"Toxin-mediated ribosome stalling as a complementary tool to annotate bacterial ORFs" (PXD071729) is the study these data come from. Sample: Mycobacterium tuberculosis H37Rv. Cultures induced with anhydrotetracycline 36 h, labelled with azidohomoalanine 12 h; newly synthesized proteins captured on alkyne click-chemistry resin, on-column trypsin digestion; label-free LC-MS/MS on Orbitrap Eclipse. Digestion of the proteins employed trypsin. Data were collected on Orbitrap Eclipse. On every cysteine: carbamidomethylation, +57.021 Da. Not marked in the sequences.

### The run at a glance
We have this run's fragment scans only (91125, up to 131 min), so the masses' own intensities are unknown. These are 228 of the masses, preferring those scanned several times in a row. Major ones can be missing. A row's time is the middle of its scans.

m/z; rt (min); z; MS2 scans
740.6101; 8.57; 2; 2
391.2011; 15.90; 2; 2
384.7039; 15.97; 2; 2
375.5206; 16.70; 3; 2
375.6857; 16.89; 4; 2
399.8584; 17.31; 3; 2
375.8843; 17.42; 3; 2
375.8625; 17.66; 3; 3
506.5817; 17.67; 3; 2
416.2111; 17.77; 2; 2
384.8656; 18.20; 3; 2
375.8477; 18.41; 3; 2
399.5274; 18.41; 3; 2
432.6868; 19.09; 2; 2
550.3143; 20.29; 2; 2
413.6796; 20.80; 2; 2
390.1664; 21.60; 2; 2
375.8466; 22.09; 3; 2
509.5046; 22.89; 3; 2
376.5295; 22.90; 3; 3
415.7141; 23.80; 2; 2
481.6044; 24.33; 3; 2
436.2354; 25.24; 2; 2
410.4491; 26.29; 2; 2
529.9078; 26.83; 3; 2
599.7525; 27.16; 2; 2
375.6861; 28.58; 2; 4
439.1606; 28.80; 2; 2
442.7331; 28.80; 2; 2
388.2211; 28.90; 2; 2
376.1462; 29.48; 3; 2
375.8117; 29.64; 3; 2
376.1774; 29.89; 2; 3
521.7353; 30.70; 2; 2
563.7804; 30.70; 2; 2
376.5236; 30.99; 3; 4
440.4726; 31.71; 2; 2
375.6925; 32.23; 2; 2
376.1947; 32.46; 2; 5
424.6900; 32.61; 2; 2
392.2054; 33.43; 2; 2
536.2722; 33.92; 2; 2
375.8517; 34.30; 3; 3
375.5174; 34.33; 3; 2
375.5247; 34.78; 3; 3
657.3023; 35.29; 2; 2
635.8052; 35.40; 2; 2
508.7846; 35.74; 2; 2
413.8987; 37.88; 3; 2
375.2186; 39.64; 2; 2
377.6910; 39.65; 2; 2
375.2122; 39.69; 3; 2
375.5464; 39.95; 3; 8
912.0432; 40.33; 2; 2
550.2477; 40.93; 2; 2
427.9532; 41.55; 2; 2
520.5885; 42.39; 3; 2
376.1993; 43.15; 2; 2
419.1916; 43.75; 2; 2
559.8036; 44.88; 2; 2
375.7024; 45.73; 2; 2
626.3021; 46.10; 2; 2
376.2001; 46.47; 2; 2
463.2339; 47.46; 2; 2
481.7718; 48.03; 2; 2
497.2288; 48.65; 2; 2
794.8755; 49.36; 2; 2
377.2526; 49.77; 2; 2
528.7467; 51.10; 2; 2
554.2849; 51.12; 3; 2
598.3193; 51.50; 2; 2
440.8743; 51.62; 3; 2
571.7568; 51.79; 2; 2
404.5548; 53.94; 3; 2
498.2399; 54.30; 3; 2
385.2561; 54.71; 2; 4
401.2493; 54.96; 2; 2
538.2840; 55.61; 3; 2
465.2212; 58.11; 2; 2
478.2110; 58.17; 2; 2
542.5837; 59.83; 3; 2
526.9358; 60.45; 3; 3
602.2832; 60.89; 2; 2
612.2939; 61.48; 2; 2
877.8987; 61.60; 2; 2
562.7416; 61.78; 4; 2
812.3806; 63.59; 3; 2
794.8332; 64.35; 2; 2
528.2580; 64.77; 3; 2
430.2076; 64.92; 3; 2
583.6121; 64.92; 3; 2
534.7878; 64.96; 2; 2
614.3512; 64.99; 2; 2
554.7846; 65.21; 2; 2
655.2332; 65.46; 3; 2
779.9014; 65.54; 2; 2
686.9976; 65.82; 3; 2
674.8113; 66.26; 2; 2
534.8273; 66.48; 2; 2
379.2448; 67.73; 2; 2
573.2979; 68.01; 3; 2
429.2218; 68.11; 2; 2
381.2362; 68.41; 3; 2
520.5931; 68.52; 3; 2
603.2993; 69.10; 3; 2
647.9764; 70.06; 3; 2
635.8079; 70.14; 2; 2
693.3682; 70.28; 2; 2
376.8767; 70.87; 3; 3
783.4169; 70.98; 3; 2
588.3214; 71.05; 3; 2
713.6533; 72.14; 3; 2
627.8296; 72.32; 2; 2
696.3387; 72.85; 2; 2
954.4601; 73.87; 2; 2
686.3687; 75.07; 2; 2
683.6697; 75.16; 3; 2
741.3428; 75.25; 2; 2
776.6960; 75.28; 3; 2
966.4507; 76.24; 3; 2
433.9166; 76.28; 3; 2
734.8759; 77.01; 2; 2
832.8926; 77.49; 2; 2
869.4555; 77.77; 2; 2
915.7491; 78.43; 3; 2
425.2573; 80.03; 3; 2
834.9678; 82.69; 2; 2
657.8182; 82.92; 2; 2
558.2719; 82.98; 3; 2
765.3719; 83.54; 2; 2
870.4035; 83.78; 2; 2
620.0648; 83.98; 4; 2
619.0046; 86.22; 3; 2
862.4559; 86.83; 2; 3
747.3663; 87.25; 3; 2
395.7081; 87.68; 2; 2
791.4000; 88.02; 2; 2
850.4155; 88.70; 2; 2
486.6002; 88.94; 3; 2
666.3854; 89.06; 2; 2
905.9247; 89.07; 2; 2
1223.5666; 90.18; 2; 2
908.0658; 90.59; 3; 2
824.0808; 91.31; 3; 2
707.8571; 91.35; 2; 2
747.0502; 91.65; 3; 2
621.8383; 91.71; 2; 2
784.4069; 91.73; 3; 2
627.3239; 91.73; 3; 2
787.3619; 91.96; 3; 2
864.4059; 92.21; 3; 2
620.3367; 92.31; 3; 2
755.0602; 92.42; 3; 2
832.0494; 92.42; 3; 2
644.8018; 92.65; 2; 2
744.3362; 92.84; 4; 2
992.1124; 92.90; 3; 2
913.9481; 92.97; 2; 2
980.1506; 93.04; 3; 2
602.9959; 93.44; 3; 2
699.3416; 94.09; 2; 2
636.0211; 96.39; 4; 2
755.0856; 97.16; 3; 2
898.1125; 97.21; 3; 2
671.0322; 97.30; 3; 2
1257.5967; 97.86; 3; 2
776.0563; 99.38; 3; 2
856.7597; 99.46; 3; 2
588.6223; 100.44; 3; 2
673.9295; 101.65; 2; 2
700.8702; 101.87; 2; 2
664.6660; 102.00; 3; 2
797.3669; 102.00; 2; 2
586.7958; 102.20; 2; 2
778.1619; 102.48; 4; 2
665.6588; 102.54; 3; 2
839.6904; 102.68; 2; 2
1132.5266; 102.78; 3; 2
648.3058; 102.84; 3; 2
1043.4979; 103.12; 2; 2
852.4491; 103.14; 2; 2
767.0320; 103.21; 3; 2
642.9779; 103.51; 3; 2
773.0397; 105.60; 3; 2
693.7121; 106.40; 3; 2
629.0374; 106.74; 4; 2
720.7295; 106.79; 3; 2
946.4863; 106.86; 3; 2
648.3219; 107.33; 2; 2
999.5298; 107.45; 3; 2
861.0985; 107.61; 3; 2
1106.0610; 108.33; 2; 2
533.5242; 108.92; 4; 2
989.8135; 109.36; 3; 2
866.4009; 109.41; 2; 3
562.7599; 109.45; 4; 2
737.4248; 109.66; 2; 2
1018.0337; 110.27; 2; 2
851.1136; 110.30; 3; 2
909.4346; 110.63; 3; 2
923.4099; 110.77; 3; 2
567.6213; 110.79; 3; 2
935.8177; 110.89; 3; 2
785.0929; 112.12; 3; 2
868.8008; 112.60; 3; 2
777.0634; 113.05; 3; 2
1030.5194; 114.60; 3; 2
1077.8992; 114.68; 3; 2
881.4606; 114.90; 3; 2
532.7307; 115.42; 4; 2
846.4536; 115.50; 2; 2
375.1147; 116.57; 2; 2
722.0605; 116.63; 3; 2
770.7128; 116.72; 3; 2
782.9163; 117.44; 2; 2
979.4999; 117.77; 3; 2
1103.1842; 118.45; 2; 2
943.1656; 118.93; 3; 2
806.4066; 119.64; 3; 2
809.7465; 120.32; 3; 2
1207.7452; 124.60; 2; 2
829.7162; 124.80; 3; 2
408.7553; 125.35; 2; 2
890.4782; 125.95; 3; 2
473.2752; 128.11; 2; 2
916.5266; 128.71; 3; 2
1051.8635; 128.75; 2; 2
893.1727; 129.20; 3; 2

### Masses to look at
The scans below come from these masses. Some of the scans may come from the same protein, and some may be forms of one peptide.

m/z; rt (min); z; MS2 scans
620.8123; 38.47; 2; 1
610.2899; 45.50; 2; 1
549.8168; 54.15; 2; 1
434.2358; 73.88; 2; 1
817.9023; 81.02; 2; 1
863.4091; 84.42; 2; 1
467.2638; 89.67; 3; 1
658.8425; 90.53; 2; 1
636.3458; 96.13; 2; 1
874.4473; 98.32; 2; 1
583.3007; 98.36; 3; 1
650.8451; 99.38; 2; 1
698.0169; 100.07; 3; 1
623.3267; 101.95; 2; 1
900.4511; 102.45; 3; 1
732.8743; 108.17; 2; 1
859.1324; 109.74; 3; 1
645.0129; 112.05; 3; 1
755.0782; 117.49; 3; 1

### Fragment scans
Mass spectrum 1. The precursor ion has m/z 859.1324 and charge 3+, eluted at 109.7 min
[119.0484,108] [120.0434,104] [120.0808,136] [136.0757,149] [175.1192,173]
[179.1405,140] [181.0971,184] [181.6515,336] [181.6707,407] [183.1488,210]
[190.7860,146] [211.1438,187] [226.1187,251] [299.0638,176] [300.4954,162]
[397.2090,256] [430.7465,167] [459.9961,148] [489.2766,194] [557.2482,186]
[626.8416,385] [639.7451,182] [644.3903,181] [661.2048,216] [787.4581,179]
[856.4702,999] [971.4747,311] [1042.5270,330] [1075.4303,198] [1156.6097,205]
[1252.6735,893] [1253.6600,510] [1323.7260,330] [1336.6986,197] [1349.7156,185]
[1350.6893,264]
Identified fragments: y1 175.1192 | b3-H2O 226.1187 | internal PGLE 397.2090 | y11++ 626.8416 | y5 644.3903 | y7 856.4702 | y9 1042.5270 | b13 1252.6735 | b14 1323.7260
Proposed peptide: ATAITPGLESPTIAPLADPDWVAIR - 90%
Protein: ATP phosphoribosyltransferase (hisG, P9WMN1)

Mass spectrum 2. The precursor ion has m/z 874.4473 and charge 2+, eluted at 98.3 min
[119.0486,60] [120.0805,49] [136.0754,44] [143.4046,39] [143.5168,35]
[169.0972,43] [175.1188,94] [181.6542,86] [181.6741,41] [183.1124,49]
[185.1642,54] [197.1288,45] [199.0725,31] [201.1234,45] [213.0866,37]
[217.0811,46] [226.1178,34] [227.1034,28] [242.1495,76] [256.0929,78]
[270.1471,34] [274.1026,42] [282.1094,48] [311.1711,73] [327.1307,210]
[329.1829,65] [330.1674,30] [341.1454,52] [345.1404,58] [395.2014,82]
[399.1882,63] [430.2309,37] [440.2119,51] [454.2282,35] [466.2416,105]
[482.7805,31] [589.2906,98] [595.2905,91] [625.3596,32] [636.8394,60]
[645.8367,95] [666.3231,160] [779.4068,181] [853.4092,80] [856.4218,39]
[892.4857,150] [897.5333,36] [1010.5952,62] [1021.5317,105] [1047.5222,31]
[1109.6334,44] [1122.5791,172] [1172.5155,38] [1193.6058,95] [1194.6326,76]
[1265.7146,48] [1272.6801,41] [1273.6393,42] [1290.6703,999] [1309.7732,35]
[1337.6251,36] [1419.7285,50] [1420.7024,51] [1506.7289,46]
Identified fragments: Imm-Y 136.0754 | internal PA 169.0972 | y1 175.1188 | internal LS-H2O 183.1124 | internal SE-H2O 199.0725 | internal LS 201.1234 | internal SE 217.0811 | internal EP 227.1034 | b3 242.1495 | internal PAT 270.1471 | b4-H2O 311.1711 | b4 329.1829 | internal LSE 330.1674 | y3 395.2014 | internal EPAT 399.1882 | b5-H2O 440.2119 | y4 466.2416 | y5 595.2905 | internal PATEIL 625.3596 | y12-H2O++ 636.8394 | y12++ 645.8367 | y6 666.3231 | y7 779.4068 | y8 892.4857 | y9 1021.5317 | y10 1122.5791 | y11 1193.6058 | y12-NH3 1273.6393 | y12 1290.6703 | y13 1419.7285 | y14 1506.7289
Proposed peptide: GALSEPATEILAEAGYR - 99%
Protein: ATP phosphoribosyltransferase (hisG, P9WMN1)

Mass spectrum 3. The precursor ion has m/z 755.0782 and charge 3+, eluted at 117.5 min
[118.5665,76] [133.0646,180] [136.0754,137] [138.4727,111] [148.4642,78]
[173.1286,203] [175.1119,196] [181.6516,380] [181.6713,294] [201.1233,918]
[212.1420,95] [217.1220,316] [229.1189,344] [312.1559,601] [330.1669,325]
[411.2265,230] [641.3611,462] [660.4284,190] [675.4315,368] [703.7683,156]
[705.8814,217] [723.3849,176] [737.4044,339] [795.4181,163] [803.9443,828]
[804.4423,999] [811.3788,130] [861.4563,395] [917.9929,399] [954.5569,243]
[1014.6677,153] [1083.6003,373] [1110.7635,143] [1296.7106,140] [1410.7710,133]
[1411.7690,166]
Identified fragments: a2 201.1233 | b2 229.1189 | b3-H2O 312.1559 | b3 330.1669 | b4-H2O 411.2265 | y5 660.4284 | y11++ 705.8814 | y13++ 803.9443 | y13++ M+1 804.4423 | y14++ 861.4563 | y15++ 917.9929 | y7 954.5569 | y8 1083.6003 | y10 1296.7106 | y11 1410.7710 | y11 M+1 1411.7690
Proposed peptide: DLTVIDPVNNVEFFFLRPK - 99%
Protein: ATP phosphoribosyltransferase (hisG, P9WMN1)

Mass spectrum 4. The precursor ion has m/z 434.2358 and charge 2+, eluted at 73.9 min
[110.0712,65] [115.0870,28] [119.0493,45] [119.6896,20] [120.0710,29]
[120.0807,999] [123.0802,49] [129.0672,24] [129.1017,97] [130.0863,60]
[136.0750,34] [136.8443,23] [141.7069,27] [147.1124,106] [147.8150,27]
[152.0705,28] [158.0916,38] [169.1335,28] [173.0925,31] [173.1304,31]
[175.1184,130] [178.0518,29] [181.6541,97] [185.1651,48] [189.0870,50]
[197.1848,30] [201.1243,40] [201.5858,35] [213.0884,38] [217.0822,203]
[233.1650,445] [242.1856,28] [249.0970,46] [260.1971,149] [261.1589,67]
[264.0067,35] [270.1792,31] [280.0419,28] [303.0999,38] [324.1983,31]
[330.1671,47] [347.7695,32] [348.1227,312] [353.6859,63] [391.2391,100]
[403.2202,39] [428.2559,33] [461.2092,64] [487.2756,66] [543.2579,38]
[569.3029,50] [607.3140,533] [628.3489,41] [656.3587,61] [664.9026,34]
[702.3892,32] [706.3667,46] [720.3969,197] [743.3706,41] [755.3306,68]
Identified fragments: none made
Proposed peptide: not identified

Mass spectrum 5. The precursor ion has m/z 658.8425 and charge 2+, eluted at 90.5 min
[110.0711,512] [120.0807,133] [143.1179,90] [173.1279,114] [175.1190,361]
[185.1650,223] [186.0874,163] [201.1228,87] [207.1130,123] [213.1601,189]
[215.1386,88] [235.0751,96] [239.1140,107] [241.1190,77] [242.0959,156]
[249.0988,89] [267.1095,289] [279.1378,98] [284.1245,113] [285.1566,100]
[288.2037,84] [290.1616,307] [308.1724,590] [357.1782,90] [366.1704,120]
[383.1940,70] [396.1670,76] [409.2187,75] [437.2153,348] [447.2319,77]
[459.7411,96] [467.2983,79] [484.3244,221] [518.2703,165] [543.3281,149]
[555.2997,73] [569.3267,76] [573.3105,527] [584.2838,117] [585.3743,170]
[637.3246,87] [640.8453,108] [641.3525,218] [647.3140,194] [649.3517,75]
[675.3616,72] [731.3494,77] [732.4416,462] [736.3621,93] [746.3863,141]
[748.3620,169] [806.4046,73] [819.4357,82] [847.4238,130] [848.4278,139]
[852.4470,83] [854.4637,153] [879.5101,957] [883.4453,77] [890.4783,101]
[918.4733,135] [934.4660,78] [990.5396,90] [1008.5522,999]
Identified fragments: a2 185.1650 | b2 213.1601 | y2-CH4SO 215.1386 | y2 279.1378 | y3 366.1704 | y4-H2O 447.2319 | b5 569.3267 | b6-NH3 649.3517 | y7 748.3620 | b8 852.4470
Proposed peptide: VLLDQPADVSM[Oxidation]L - 90%
Protein: Hydroxylase (Rv3094c, O05773)
Likely also present: GLHEFFTPVLR (2+, m/z 658.36): y1 175.1190 | y2 288.2037 | b3 308.1724 | b4 437.2153 | y4 484.3244 | b5 584.2838 | y5 585.3743 | b6 731.3494 | y6 732.4416 | y7 879.5101 | y8 1008.5522

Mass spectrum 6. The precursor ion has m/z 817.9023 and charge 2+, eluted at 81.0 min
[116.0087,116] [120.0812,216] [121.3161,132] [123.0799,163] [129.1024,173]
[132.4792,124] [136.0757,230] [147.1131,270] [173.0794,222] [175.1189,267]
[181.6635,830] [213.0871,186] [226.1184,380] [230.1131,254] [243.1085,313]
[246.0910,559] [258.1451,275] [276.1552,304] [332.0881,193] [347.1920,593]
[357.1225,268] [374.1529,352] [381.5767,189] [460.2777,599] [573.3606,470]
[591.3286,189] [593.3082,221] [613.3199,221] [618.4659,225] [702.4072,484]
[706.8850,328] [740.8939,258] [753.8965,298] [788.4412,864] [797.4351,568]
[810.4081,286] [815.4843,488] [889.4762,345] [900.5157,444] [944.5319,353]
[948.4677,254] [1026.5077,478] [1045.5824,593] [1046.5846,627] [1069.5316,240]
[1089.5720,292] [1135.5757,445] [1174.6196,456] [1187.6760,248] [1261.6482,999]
Identified fragments: y1-H2O 129.1024 | y1 147.1131 | b2 246.0910 | y2-H2O 258.1451 | y2 276.1552 | y3 347.1920 | b3-NH3 357.1225 | b3 374.1529 | y4 460.2777 | y5 573.3606 | y6 702.4072 | y7 815.4843 | y8 944.5319 | y9 1045.5824 | y9 M+1 1046.5846 | y10 1174.6196 | y11 1261.6482
Proposed peptide: MNQSETEIEILAEK - 99%
Protein: Hydroxylase (Rv3094c, O05773)

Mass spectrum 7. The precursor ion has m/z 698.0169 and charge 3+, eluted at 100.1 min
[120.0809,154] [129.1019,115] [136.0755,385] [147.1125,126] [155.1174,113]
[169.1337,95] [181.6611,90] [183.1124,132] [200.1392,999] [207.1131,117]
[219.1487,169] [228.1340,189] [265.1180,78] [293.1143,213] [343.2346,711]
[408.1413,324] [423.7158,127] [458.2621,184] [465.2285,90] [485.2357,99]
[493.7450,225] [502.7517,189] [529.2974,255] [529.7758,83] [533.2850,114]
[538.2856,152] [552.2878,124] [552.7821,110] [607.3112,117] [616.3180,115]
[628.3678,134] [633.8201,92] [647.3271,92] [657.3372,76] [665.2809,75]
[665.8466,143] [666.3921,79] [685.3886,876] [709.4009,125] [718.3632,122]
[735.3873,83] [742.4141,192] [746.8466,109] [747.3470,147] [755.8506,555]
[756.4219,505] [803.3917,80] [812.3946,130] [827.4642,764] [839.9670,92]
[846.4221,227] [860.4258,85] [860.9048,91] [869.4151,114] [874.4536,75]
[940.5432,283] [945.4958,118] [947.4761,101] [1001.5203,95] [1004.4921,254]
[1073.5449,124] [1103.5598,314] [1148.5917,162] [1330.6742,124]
Identified fragments: Imm-F 120.0809 | y4 529.2974 | y18+++ 616.3180 | y5 628.3678 | y6 685.3886 | y7 756.4219 | y8 827.4642
Proposed peptide: SREEMFGGGRGVAAGVWAPR isolated at M+2 - 75%; or something unlisted - 25%
Protein: Hydroxylase (Rv3094c, O05773), if the peptide is right

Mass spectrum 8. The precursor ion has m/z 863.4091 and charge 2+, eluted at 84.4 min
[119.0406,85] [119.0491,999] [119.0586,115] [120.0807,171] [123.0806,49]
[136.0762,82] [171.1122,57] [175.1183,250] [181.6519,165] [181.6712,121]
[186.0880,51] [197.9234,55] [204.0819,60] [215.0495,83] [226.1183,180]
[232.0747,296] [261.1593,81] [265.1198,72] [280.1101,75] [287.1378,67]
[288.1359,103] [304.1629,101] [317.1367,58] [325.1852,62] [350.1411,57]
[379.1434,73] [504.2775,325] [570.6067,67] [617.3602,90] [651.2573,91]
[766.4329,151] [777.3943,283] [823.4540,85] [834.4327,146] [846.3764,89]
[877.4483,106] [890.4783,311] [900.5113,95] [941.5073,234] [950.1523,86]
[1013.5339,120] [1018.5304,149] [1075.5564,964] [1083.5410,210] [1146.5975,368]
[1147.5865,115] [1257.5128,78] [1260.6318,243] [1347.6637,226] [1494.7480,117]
Identified fragments: Imm-F 120.0807 | y1 175.1183 | internal NA 186.0880 | a2 204.0819 | b2 232.0747 | y2-NH3 287.1378 | y2 304.1629 | b3 379.1434 | y4 504.2775 | y5 617.3602 | b6 651.2573 | y6 777.3943 | y7 890.4783 | y8 1018.5304 | y9 1075.5564 | y10 1146.5975 | y11 1260.6318 | y12 1347.6637 | y13 1494.7480
Proposed peptide: ACFSNAGQLCISIER - 99%
Protein: Putative succinate-semialdehyde dehydrogenase [NADP(+)] 2 (gabD2, P9WNX7)

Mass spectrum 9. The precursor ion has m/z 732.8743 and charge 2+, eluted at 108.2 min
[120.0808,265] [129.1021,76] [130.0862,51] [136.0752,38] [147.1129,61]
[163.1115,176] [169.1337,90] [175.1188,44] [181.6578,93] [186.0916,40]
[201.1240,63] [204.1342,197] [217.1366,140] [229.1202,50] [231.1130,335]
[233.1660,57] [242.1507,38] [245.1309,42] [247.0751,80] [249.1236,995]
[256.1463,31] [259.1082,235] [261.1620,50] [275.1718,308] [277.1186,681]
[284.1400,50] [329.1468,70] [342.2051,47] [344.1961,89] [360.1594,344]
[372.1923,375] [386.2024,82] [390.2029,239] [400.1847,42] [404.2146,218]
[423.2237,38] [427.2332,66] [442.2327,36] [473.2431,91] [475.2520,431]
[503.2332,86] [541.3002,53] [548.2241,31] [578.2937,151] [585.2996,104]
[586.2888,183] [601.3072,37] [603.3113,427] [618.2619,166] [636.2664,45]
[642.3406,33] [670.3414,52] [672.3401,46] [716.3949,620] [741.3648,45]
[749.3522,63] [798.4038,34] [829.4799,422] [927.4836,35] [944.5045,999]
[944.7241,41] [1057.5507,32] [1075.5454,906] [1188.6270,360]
Identified fragments: Imm-F 120.0808 | y1-H2O 129.1021 | y1-NH3 130.0862 | y1 147.1129 | internal DL-CO 201.1240 | y2 204.1342 | internal LM-CO 217.1366 | internal DL 229.1202 | internal FL-CO 233.1660 | internal LQ 242.1507 | internal LM 245.1309 | internal MD 247.0751 | a2 249.1236 | b2-H2O 259.1082 | internal FL 261.1620 | y3 275.1718 | b2 277.1186 | internal QAE 329.1468 | internal DLL 342.2051 | internal LMD 360.1594 | b3-H2O 372.1923 | y4-H2O 386.2024 | b3 390.2029 | internal QAEA 400.1847 | y4 404.2146 | internal LQAE 442.2327 | internal LMDL 473.2431 | y5 475.2520 | b4-H2O 503.2332 | y6-H2O 585.2996 | y6-NH3 586.2888 | y6 603.3113 | b5-H2O 618.2619 | b5 636.2664 | y7 716.3949 | b6 749.3522 | y8 829.4799 | y9-NH3 927.4836 | y9 944.5045 | y10 1075.5454 | y11 1188.6270
Proposed peptide: EFLMDLLQAEAGK - 99%
Protein: Putative succinate-semialdehyde dehydrogenase [NADP(+)] 2 (gabD2, P9WNX7)

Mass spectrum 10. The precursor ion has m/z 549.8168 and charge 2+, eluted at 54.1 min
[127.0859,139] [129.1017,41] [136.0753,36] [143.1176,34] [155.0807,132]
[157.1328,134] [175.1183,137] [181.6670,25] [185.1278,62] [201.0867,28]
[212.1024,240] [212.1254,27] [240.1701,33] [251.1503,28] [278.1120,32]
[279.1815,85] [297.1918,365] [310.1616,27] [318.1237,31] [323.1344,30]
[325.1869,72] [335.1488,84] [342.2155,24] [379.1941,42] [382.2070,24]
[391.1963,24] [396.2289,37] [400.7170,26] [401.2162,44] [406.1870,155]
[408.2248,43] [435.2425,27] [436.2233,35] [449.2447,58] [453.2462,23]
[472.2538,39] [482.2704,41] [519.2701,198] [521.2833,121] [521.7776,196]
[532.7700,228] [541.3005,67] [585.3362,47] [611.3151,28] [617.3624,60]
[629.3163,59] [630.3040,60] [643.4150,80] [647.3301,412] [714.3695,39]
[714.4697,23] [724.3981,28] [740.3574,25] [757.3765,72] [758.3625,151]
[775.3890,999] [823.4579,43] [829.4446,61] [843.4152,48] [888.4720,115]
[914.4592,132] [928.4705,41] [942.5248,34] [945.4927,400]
Identified fragments: y1 175.1183 | b4 482.2704 | prec-NH3++ 541.3005 | b5 611.3151 | y5 617.3624 | y6-H2O 714.3695 | b6 724.3981 | b7 823.4579 | y7 829.4446 | y8 942.5248
Proposed peptide: RLPDELVTR - 90%
Protein: Hydroxylase (Rv3094c, O05773)

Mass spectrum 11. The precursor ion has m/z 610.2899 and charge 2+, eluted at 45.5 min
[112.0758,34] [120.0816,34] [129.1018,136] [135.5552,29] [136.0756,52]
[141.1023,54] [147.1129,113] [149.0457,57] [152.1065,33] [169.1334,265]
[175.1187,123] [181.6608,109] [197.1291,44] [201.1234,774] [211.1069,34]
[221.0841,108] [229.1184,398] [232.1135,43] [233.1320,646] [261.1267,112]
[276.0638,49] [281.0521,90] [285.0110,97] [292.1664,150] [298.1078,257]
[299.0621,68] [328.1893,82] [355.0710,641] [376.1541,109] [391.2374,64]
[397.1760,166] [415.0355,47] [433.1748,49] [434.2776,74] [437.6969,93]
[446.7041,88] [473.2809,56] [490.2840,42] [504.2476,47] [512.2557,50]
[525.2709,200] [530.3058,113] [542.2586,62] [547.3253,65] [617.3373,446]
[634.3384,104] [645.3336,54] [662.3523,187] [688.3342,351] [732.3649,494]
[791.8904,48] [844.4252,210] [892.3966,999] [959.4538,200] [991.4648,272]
Identified fragments: y1 175.1187 | a2 201.1234 | b2-H2O 211.1069 | b2 229.1184 | internal CD 276.0638 | b3 328.1893 | y8-H2O++ 437.6969 | y8++ 446.7041 | y4 473.2809 | y5 530.3058 | y6 617.3373 | y7 732.3649 | y8 892.3966 | y9 991.4648
Proposed peptide: DLVCDSGAQVR - 99%
Protein: ATP phosphoribosyltransferase (hisG, P9WMN1)

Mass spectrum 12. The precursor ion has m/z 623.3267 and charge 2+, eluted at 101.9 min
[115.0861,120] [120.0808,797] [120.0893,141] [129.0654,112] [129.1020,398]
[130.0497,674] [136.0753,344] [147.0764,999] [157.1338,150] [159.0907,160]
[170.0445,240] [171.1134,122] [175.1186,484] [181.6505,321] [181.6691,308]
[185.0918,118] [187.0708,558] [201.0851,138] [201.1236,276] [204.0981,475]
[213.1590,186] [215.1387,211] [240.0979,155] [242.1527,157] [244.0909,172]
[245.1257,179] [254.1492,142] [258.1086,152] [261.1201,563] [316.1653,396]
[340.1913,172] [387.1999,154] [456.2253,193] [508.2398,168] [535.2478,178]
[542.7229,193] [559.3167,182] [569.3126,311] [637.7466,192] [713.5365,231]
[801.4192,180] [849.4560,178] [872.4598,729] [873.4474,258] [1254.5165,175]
Identified fragments: none made
Proposed peptide: none found

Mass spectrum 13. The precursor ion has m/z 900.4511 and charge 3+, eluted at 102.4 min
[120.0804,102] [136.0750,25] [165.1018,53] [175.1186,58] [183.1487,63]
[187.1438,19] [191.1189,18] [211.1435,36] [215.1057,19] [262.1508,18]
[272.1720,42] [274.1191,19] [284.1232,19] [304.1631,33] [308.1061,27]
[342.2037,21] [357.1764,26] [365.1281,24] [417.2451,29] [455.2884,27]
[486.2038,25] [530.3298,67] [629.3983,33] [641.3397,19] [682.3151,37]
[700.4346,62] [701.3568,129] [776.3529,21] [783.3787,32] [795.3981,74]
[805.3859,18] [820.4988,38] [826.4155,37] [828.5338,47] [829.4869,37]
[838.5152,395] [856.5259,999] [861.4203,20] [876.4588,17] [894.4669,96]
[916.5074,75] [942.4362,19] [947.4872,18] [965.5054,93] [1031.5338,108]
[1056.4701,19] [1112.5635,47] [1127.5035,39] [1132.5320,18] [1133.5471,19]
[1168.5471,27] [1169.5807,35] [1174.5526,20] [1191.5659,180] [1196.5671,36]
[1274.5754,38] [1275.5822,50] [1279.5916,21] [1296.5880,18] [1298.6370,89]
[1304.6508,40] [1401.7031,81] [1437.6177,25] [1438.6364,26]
Identified fragments: Imm-F 120.0804 | y1 175.1186 | internal PL-CO 183.1487 | a2 187.1438 | internal PL 211.1435 | internal GEP 284.1232 | y2 304.1631 | y6-NH3++ 342.2037 | y3 417.2451 | internal VLIE 455.2884 | internal PLCD 486.2038 | y4 530.3298 | y5 629.3983 | b6 682.3151 | y6 700.4346 | y12++ 701.3568 | b7 795.3981 | b8-H2O 876.4588 | b8 894.4669 | y8 916.5074 | b9-H2O 947.4872 | b9 965.5054 | y9 1031.5338 | b10 1112.5635 | b21-NH3++ 1133.5471 | y10 1191.5659 | b12 1298.6370 | y11 1304.6508 | y12 1401.7031
Proposed peptide: TLSQHDLVAFGEPLCDSEAVLIER - 99%
Protein: ATP phosphoribosyltransferase (hisG, P9WMN1)

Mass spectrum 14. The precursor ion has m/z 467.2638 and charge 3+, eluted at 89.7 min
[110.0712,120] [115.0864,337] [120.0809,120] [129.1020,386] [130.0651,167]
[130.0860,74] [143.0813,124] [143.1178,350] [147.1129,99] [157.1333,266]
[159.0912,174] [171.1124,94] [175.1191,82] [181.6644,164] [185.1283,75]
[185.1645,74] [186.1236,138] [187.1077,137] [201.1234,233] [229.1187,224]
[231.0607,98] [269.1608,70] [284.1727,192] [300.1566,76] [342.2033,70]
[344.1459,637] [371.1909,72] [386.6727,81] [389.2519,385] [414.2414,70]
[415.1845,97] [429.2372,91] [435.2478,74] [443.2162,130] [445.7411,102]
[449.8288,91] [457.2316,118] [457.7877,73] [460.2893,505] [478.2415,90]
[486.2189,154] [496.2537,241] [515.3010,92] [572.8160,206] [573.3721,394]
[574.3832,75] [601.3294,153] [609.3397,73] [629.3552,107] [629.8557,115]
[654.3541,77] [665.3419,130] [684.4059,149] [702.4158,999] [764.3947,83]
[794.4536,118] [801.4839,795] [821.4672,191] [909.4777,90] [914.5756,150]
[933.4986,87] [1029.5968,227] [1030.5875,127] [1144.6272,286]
Identified fragments: a2 115.0864 | y1-H2O 129.1020 | y1-NH3 130.0860 | b2 143.0813 | y1 147.1129 | internal AI-CO 157.1333 | internal AI 185.1283 | internal GK 186.1236 | internal ID-CO 201.1234 | internal ID 229.1187 | internal DD 231.0607 | internal AID 300.1566 | internal LVE 342.2033 | internal IDD 344.1459 | b4 371.1909 | y4 389.2519 | internal AIDD 415.1845 | internal DDLV 443.2162 | internal IDDL 457.2316 | y9++ 457.7877 | y5 460.2893 | b5 486.2189 | y10++ 515.3010 | y11++ 572.8160 | y6 573.3721 | y12++ 629.3552 | y12++ M+1 629.8557 | y7-H2O 684.4059 | y7 702.4158 | y8 801.4839 | y9 914.5756 | y10 1029.5968 | y11 1144.6272
Proposed peptide: AAIDDLVELAGGKK - 99%
Protein: Hydroxylase (Rv3094c, O05773)

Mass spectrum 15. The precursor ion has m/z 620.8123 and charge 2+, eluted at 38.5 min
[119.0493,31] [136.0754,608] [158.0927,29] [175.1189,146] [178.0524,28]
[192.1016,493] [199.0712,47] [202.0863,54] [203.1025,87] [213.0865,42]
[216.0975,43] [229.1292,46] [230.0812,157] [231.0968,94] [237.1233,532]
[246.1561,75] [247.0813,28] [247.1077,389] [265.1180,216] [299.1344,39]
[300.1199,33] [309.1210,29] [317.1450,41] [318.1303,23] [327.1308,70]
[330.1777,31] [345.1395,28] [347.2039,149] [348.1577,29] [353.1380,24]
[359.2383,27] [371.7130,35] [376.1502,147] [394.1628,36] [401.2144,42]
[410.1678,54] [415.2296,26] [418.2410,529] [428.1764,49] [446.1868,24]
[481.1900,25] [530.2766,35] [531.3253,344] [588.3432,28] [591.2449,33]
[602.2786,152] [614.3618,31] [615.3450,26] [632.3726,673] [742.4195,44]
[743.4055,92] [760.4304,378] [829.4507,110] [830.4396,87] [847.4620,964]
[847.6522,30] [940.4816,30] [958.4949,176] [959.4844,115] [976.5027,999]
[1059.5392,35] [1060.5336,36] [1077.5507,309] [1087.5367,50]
Identified fragments: Imm-Y 136.0754 | y1-NH3 158.0927 | y1 175.1189 | internal TE-CO 203.1025 | internal TE-H2O 213.0865 | internal SQ 216.0975 | y2-NH3 229.1292 | internal TE 231.0968 | a2 237.1233 | y2 246.1561 | b2-H2O 247.1077 | b2 265.1180 | internal SQT-H2O 299.1344 | internal TES-H2O 300.1199 | internal SQT 317.1450 | internal TES 318.1303 | internal ESQ-H2O 327.1308 | y3-NH3 330.1777 | internal ESQ 345.1395 | y3 347.2039 | y7-H2O++ 371.7130 | b3-H2O 376.1502 | b3 394.1628 | y4-NH3 401.2144 | y8-H2O++ 415.2296 | y4 418.2410 | internal TESQ 446.1868 | b4 481.1900 | y10-H2O++ 530.2766 | y5 531.3253 | b5-H2O 591.2449 | y6-H2O 614.3618 | y6-NH3 615.3450 | y6 632.3726 | y7-H2O 742.4195 | y7-NH3 743.4055 | y7 760.4304 | y8-H2O 829.4507 | y8-NH3 830.4396 | y8 847.4620 | y9-H2O 958.4949 | y9-NH3 959.4844 | y9 976.5027 | y10-H2O 1059.5392 | y10-NH3 1060.5336 | y10 1077.5507
Proposed peptide: YTESQTIATAR - 99%
Protein: Putative succinate-semialdehyde dehydrogenase [NADP(+)] 2 (gabD2, P9WNX7)

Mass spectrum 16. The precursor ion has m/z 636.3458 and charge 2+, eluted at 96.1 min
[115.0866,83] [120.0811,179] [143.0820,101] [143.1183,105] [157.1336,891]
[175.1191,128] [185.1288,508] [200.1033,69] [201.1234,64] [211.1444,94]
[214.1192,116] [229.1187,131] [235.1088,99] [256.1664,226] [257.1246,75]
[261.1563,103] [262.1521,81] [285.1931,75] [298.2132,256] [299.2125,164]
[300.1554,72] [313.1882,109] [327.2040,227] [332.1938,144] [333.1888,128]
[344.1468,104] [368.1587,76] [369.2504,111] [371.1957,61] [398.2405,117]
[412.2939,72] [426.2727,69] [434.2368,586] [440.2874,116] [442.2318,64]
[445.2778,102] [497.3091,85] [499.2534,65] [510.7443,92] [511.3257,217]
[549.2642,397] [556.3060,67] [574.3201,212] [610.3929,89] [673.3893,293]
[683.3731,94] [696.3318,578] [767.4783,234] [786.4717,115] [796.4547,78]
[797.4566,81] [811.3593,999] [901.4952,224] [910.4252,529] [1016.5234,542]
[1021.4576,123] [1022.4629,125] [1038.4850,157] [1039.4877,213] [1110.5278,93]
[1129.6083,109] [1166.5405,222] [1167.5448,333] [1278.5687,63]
Compared with scan 14, the neutral mass is about 128.09 Da lighter. Shared peaks include that scan's b2 and b4. Shifted by that mass: scan 14's y4 to 261.1563 (y3 here), y5 to 332.1938 (y4 here), y6 to 445.2778 (y5 here), y7 to 574.3201 (y6 here), y8 to 673.3893 (y7 here).
Identified fragments: a2 115.0866 | b2 143.0820 | b3 256.1664 | y3 261.1563 | y4 332.1938 | b4 371.1957 | y5 445.2778 | y6-H2O 556.3060 | y6 574.3201 | y7 673.3893 | y8 786.4717 | y9 901.4952 | y10 1016.5234 | y11 1129.6083
Proposed peptide: AAIDDLVELAGGK - 99%
Protein: Hydroxylase (Rv3094c, O05773)
Likely also present: AILAAAVEGAQVDFDTASR (3+, m/z 635.66): y1 175.1191 | b2 185.1288 | y2 262.1521 | b3 298.2132 | y3 333.1888 | b4 369.2504 | y4 434.2368 | b5 440.2874 | b6 511.3257 | y5 549.2642 | b7 610.3929 | y6 696.3318 | b9 796.4547 | y7 811.3593 | y8 910.4252 | y9 1038.4850 | y11 1166.5405

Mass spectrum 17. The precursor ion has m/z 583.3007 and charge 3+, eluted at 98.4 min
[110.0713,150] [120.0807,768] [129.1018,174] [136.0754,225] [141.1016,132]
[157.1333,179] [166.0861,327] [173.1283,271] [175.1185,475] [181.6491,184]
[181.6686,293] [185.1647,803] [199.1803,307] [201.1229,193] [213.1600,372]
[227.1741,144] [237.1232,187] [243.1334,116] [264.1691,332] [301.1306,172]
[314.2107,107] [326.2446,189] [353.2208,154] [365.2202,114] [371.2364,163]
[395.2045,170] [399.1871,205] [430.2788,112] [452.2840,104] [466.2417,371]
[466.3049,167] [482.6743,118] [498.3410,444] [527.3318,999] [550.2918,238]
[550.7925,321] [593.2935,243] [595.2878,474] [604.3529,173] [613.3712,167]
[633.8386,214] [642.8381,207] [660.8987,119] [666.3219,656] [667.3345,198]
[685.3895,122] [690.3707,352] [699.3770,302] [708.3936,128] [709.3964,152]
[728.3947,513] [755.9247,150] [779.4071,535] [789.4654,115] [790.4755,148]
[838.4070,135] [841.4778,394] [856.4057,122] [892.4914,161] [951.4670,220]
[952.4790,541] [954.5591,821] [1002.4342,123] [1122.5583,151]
Same neutral mass as scan 2, at another charge and at about the same time. The peaks in common include scan 2's y1, y3, y4, y5, y6, y7 and y8.
Identified fragments: Imm-Y 136.0754 | y1 175.1185 | y3 395.2045 | internal EPAT 399.1871 | y4 466.2417 | y5 595.2878 | y6 666.3219 | y7 779.4071 | b9 856.4057 | y8 892.4914
Proposed peptide: GALSEPATEILAEAGYR - 99%
Protein: ATP phosphoribosyltransferase (hisG, P9WMN1)
Likely also present: LVLIDDPILR (2+, m/z 583.86): b2 213.1600 | b3 326.2446 | y4 498.3410 | y5 613.3712 | y6 728.3947 | y7 841.4778 | y8 954.5591

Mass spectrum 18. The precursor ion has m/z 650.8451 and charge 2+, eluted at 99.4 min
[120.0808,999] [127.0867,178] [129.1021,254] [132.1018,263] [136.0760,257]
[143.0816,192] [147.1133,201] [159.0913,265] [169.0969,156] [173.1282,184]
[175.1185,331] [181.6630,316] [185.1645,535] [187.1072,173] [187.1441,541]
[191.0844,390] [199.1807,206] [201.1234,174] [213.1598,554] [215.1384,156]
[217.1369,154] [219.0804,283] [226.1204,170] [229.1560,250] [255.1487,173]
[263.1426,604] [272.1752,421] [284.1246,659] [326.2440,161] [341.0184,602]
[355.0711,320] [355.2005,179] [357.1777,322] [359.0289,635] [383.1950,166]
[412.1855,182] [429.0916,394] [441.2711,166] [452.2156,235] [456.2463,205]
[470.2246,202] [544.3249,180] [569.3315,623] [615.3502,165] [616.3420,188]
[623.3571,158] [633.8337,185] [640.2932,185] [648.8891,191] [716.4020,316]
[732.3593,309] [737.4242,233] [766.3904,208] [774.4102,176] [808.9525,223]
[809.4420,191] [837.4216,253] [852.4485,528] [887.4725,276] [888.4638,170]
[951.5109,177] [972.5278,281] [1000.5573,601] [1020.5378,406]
Against scan 5, this peptide measures about 15.99 Da lighter. Shared peaks include scan 5's b2, b5 and b8. Moved by the same mass: scan 5's y2 to 263.1426, y7 to 732.3593.
Identified fragments: y1 132.1018 | a2 185.1645 | b2 213.1598 | y2 263.1426 | internal PAD 284.1246 | b3 326.2440 | internal LDQ 357.1777 | internal PADV 383.1950 | internal DQPA 412.1855 | b4 441.2711 | internal PADVS 470.2246 | b5 569.3315 | y7 732.3593 | b7 737.4242 | b8 852.4485 | b9 951.5109 | b10-H2O 1020.5378
Proposed peptide: VLLDQPADVSML - 99%
Protein: Hydroxylase (Rv3094c, O05773)

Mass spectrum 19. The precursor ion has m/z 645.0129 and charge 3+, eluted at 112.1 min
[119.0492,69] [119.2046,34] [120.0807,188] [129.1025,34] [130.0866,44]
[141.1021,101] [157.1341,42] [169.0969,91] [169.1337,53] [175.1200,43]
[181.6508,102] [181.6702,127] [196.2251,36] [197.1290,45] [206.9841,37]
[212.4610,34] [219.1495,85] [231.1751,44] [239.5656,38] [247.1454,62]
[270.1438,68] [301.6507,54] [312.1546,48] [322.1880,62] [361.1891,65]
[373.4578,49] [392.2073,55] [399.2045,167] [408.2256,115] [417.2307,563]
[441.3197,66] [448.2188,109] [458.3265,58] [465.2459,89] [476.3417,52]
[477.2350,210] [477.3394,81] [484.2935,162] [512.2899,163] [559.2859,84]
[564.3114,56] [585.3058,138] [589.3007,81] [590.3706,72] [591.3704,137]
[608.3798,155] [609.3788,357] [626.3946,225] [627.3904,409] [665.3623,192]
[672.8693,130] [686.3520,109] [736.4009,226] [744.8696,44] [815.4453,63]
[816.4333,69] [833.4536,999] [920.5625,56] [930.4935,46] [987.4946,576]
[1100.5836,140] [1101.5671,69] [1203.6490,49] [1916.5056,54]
Identified fragments: Imm-F 120.0807 | y1-H2O 129.1025 | y1-NH3 130.0866 | internal PA-CO 141.1021 | internal PA 169.0969 | a2 219.1495 | b2 247.1454 | internal PAT 270.1438 | b3 361.1891 | internal PPFG 399.2045 | y7-H2O++ 408.2256 | y7++ 417.2307 | y3-NH3 448.2188 | y3 465.2459 | internal PPFGI 512.2899 | internal PATVW[Trp->Kynurenin] 559.2859 | y4 564.3114 | b5 589.3007 | y5 665.3623 | y12++ 672.8693 | b6 686.3520 | y6 736.4009 | y7-H2O 815.4453 | y7-NH3 816.4333 | y7 833.4536 | b9 987.4946 | b10 1100.5836
Proposed peptide: VFNLDPPFGIPATVW[Trp->Kynurenin]QK - 85%; or something unlisted - 15%
Protein: Putative succinate-semialdehyde dehydrogenase [NADP(+)] 2 (gabD2, P9WNX7)

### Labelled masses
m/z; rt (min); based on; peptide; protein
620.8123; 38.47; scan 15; YTESQTIATAR; gabD2
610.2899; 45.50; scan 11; DLVCDSGAQVR; hisG
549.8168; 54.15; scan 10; RLPDELVTR; Hydroxylase (O05773)
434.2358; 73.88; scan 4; unlabelled; -
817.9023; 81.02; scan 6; MNQSETEIEILAEK; Hydroxylase (O05773)
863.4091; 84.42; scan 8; ACFSNAGQLCISIER; gabD2
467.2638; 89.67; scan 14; AAIDDLVELAGGKK; Hydroxylase (O05773)
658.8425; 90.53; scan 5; VLLDQPADVSM[Oxidation]L; Hydroxylase (O05773)
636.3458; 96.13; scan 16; AAIDDLVELAGGK; Hydroxylase (O05773)
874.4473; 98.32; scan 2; GALSEPATEILAEAGYR; hisG
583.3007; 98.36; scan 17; GALSEPATEILAEAGYR; hisG
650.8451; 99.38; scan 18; VLLDQPADVSML; Hydroxylase (O05773)
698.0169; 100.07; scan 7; SREEMFGGGRGVAAGVWAPR isolated at M+2 (uncertain); Hydroxylase (O05773), if the peptide is right
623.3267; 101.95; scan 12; unlabelled; -
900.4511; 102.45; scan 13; TLSQHDLVAFGEPLCDSEAVLIER; hisG
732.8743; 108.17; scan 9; EFLMDLLQAEAGK; gabD2
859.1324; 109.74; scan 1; ATAITPGLESPTIAPLADPDWVAIR; hisG
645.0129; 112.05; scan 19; VFNLDPPFGIPATVW[Trp->Kynurenin]QK; gabD2
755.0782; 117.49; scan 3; DLTVIDPVNNVEFFFLRPK; hisG

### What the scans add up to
- Scans 1, 2, 3, 11, 13 and 17: 5 peptides of ATP phosphoribosyltransferase (hisG, P9WMN1). These scans cover residues 10-26, 33-51, 70-80, 161-184 and 227-251 of its 284 residues.
- Scans 5, 6, 10, 14, 16 and 18: 5 peptides of Hydroxylase (Rv3094c, O05773). These scans cover residues 1-14, 31-39, 235-248 and 365-376 of its 376 residues. Scan 7 may belong here too.
- Scans 8, 9, 15 and 19: 4 peptides of Putative succinate-semialdehyde dehydrogenase [NADP(+)] 2 (gabD2, P9WNX7). These scans cover residues 87-99, 279-293 and 475-502 of its 518 residues.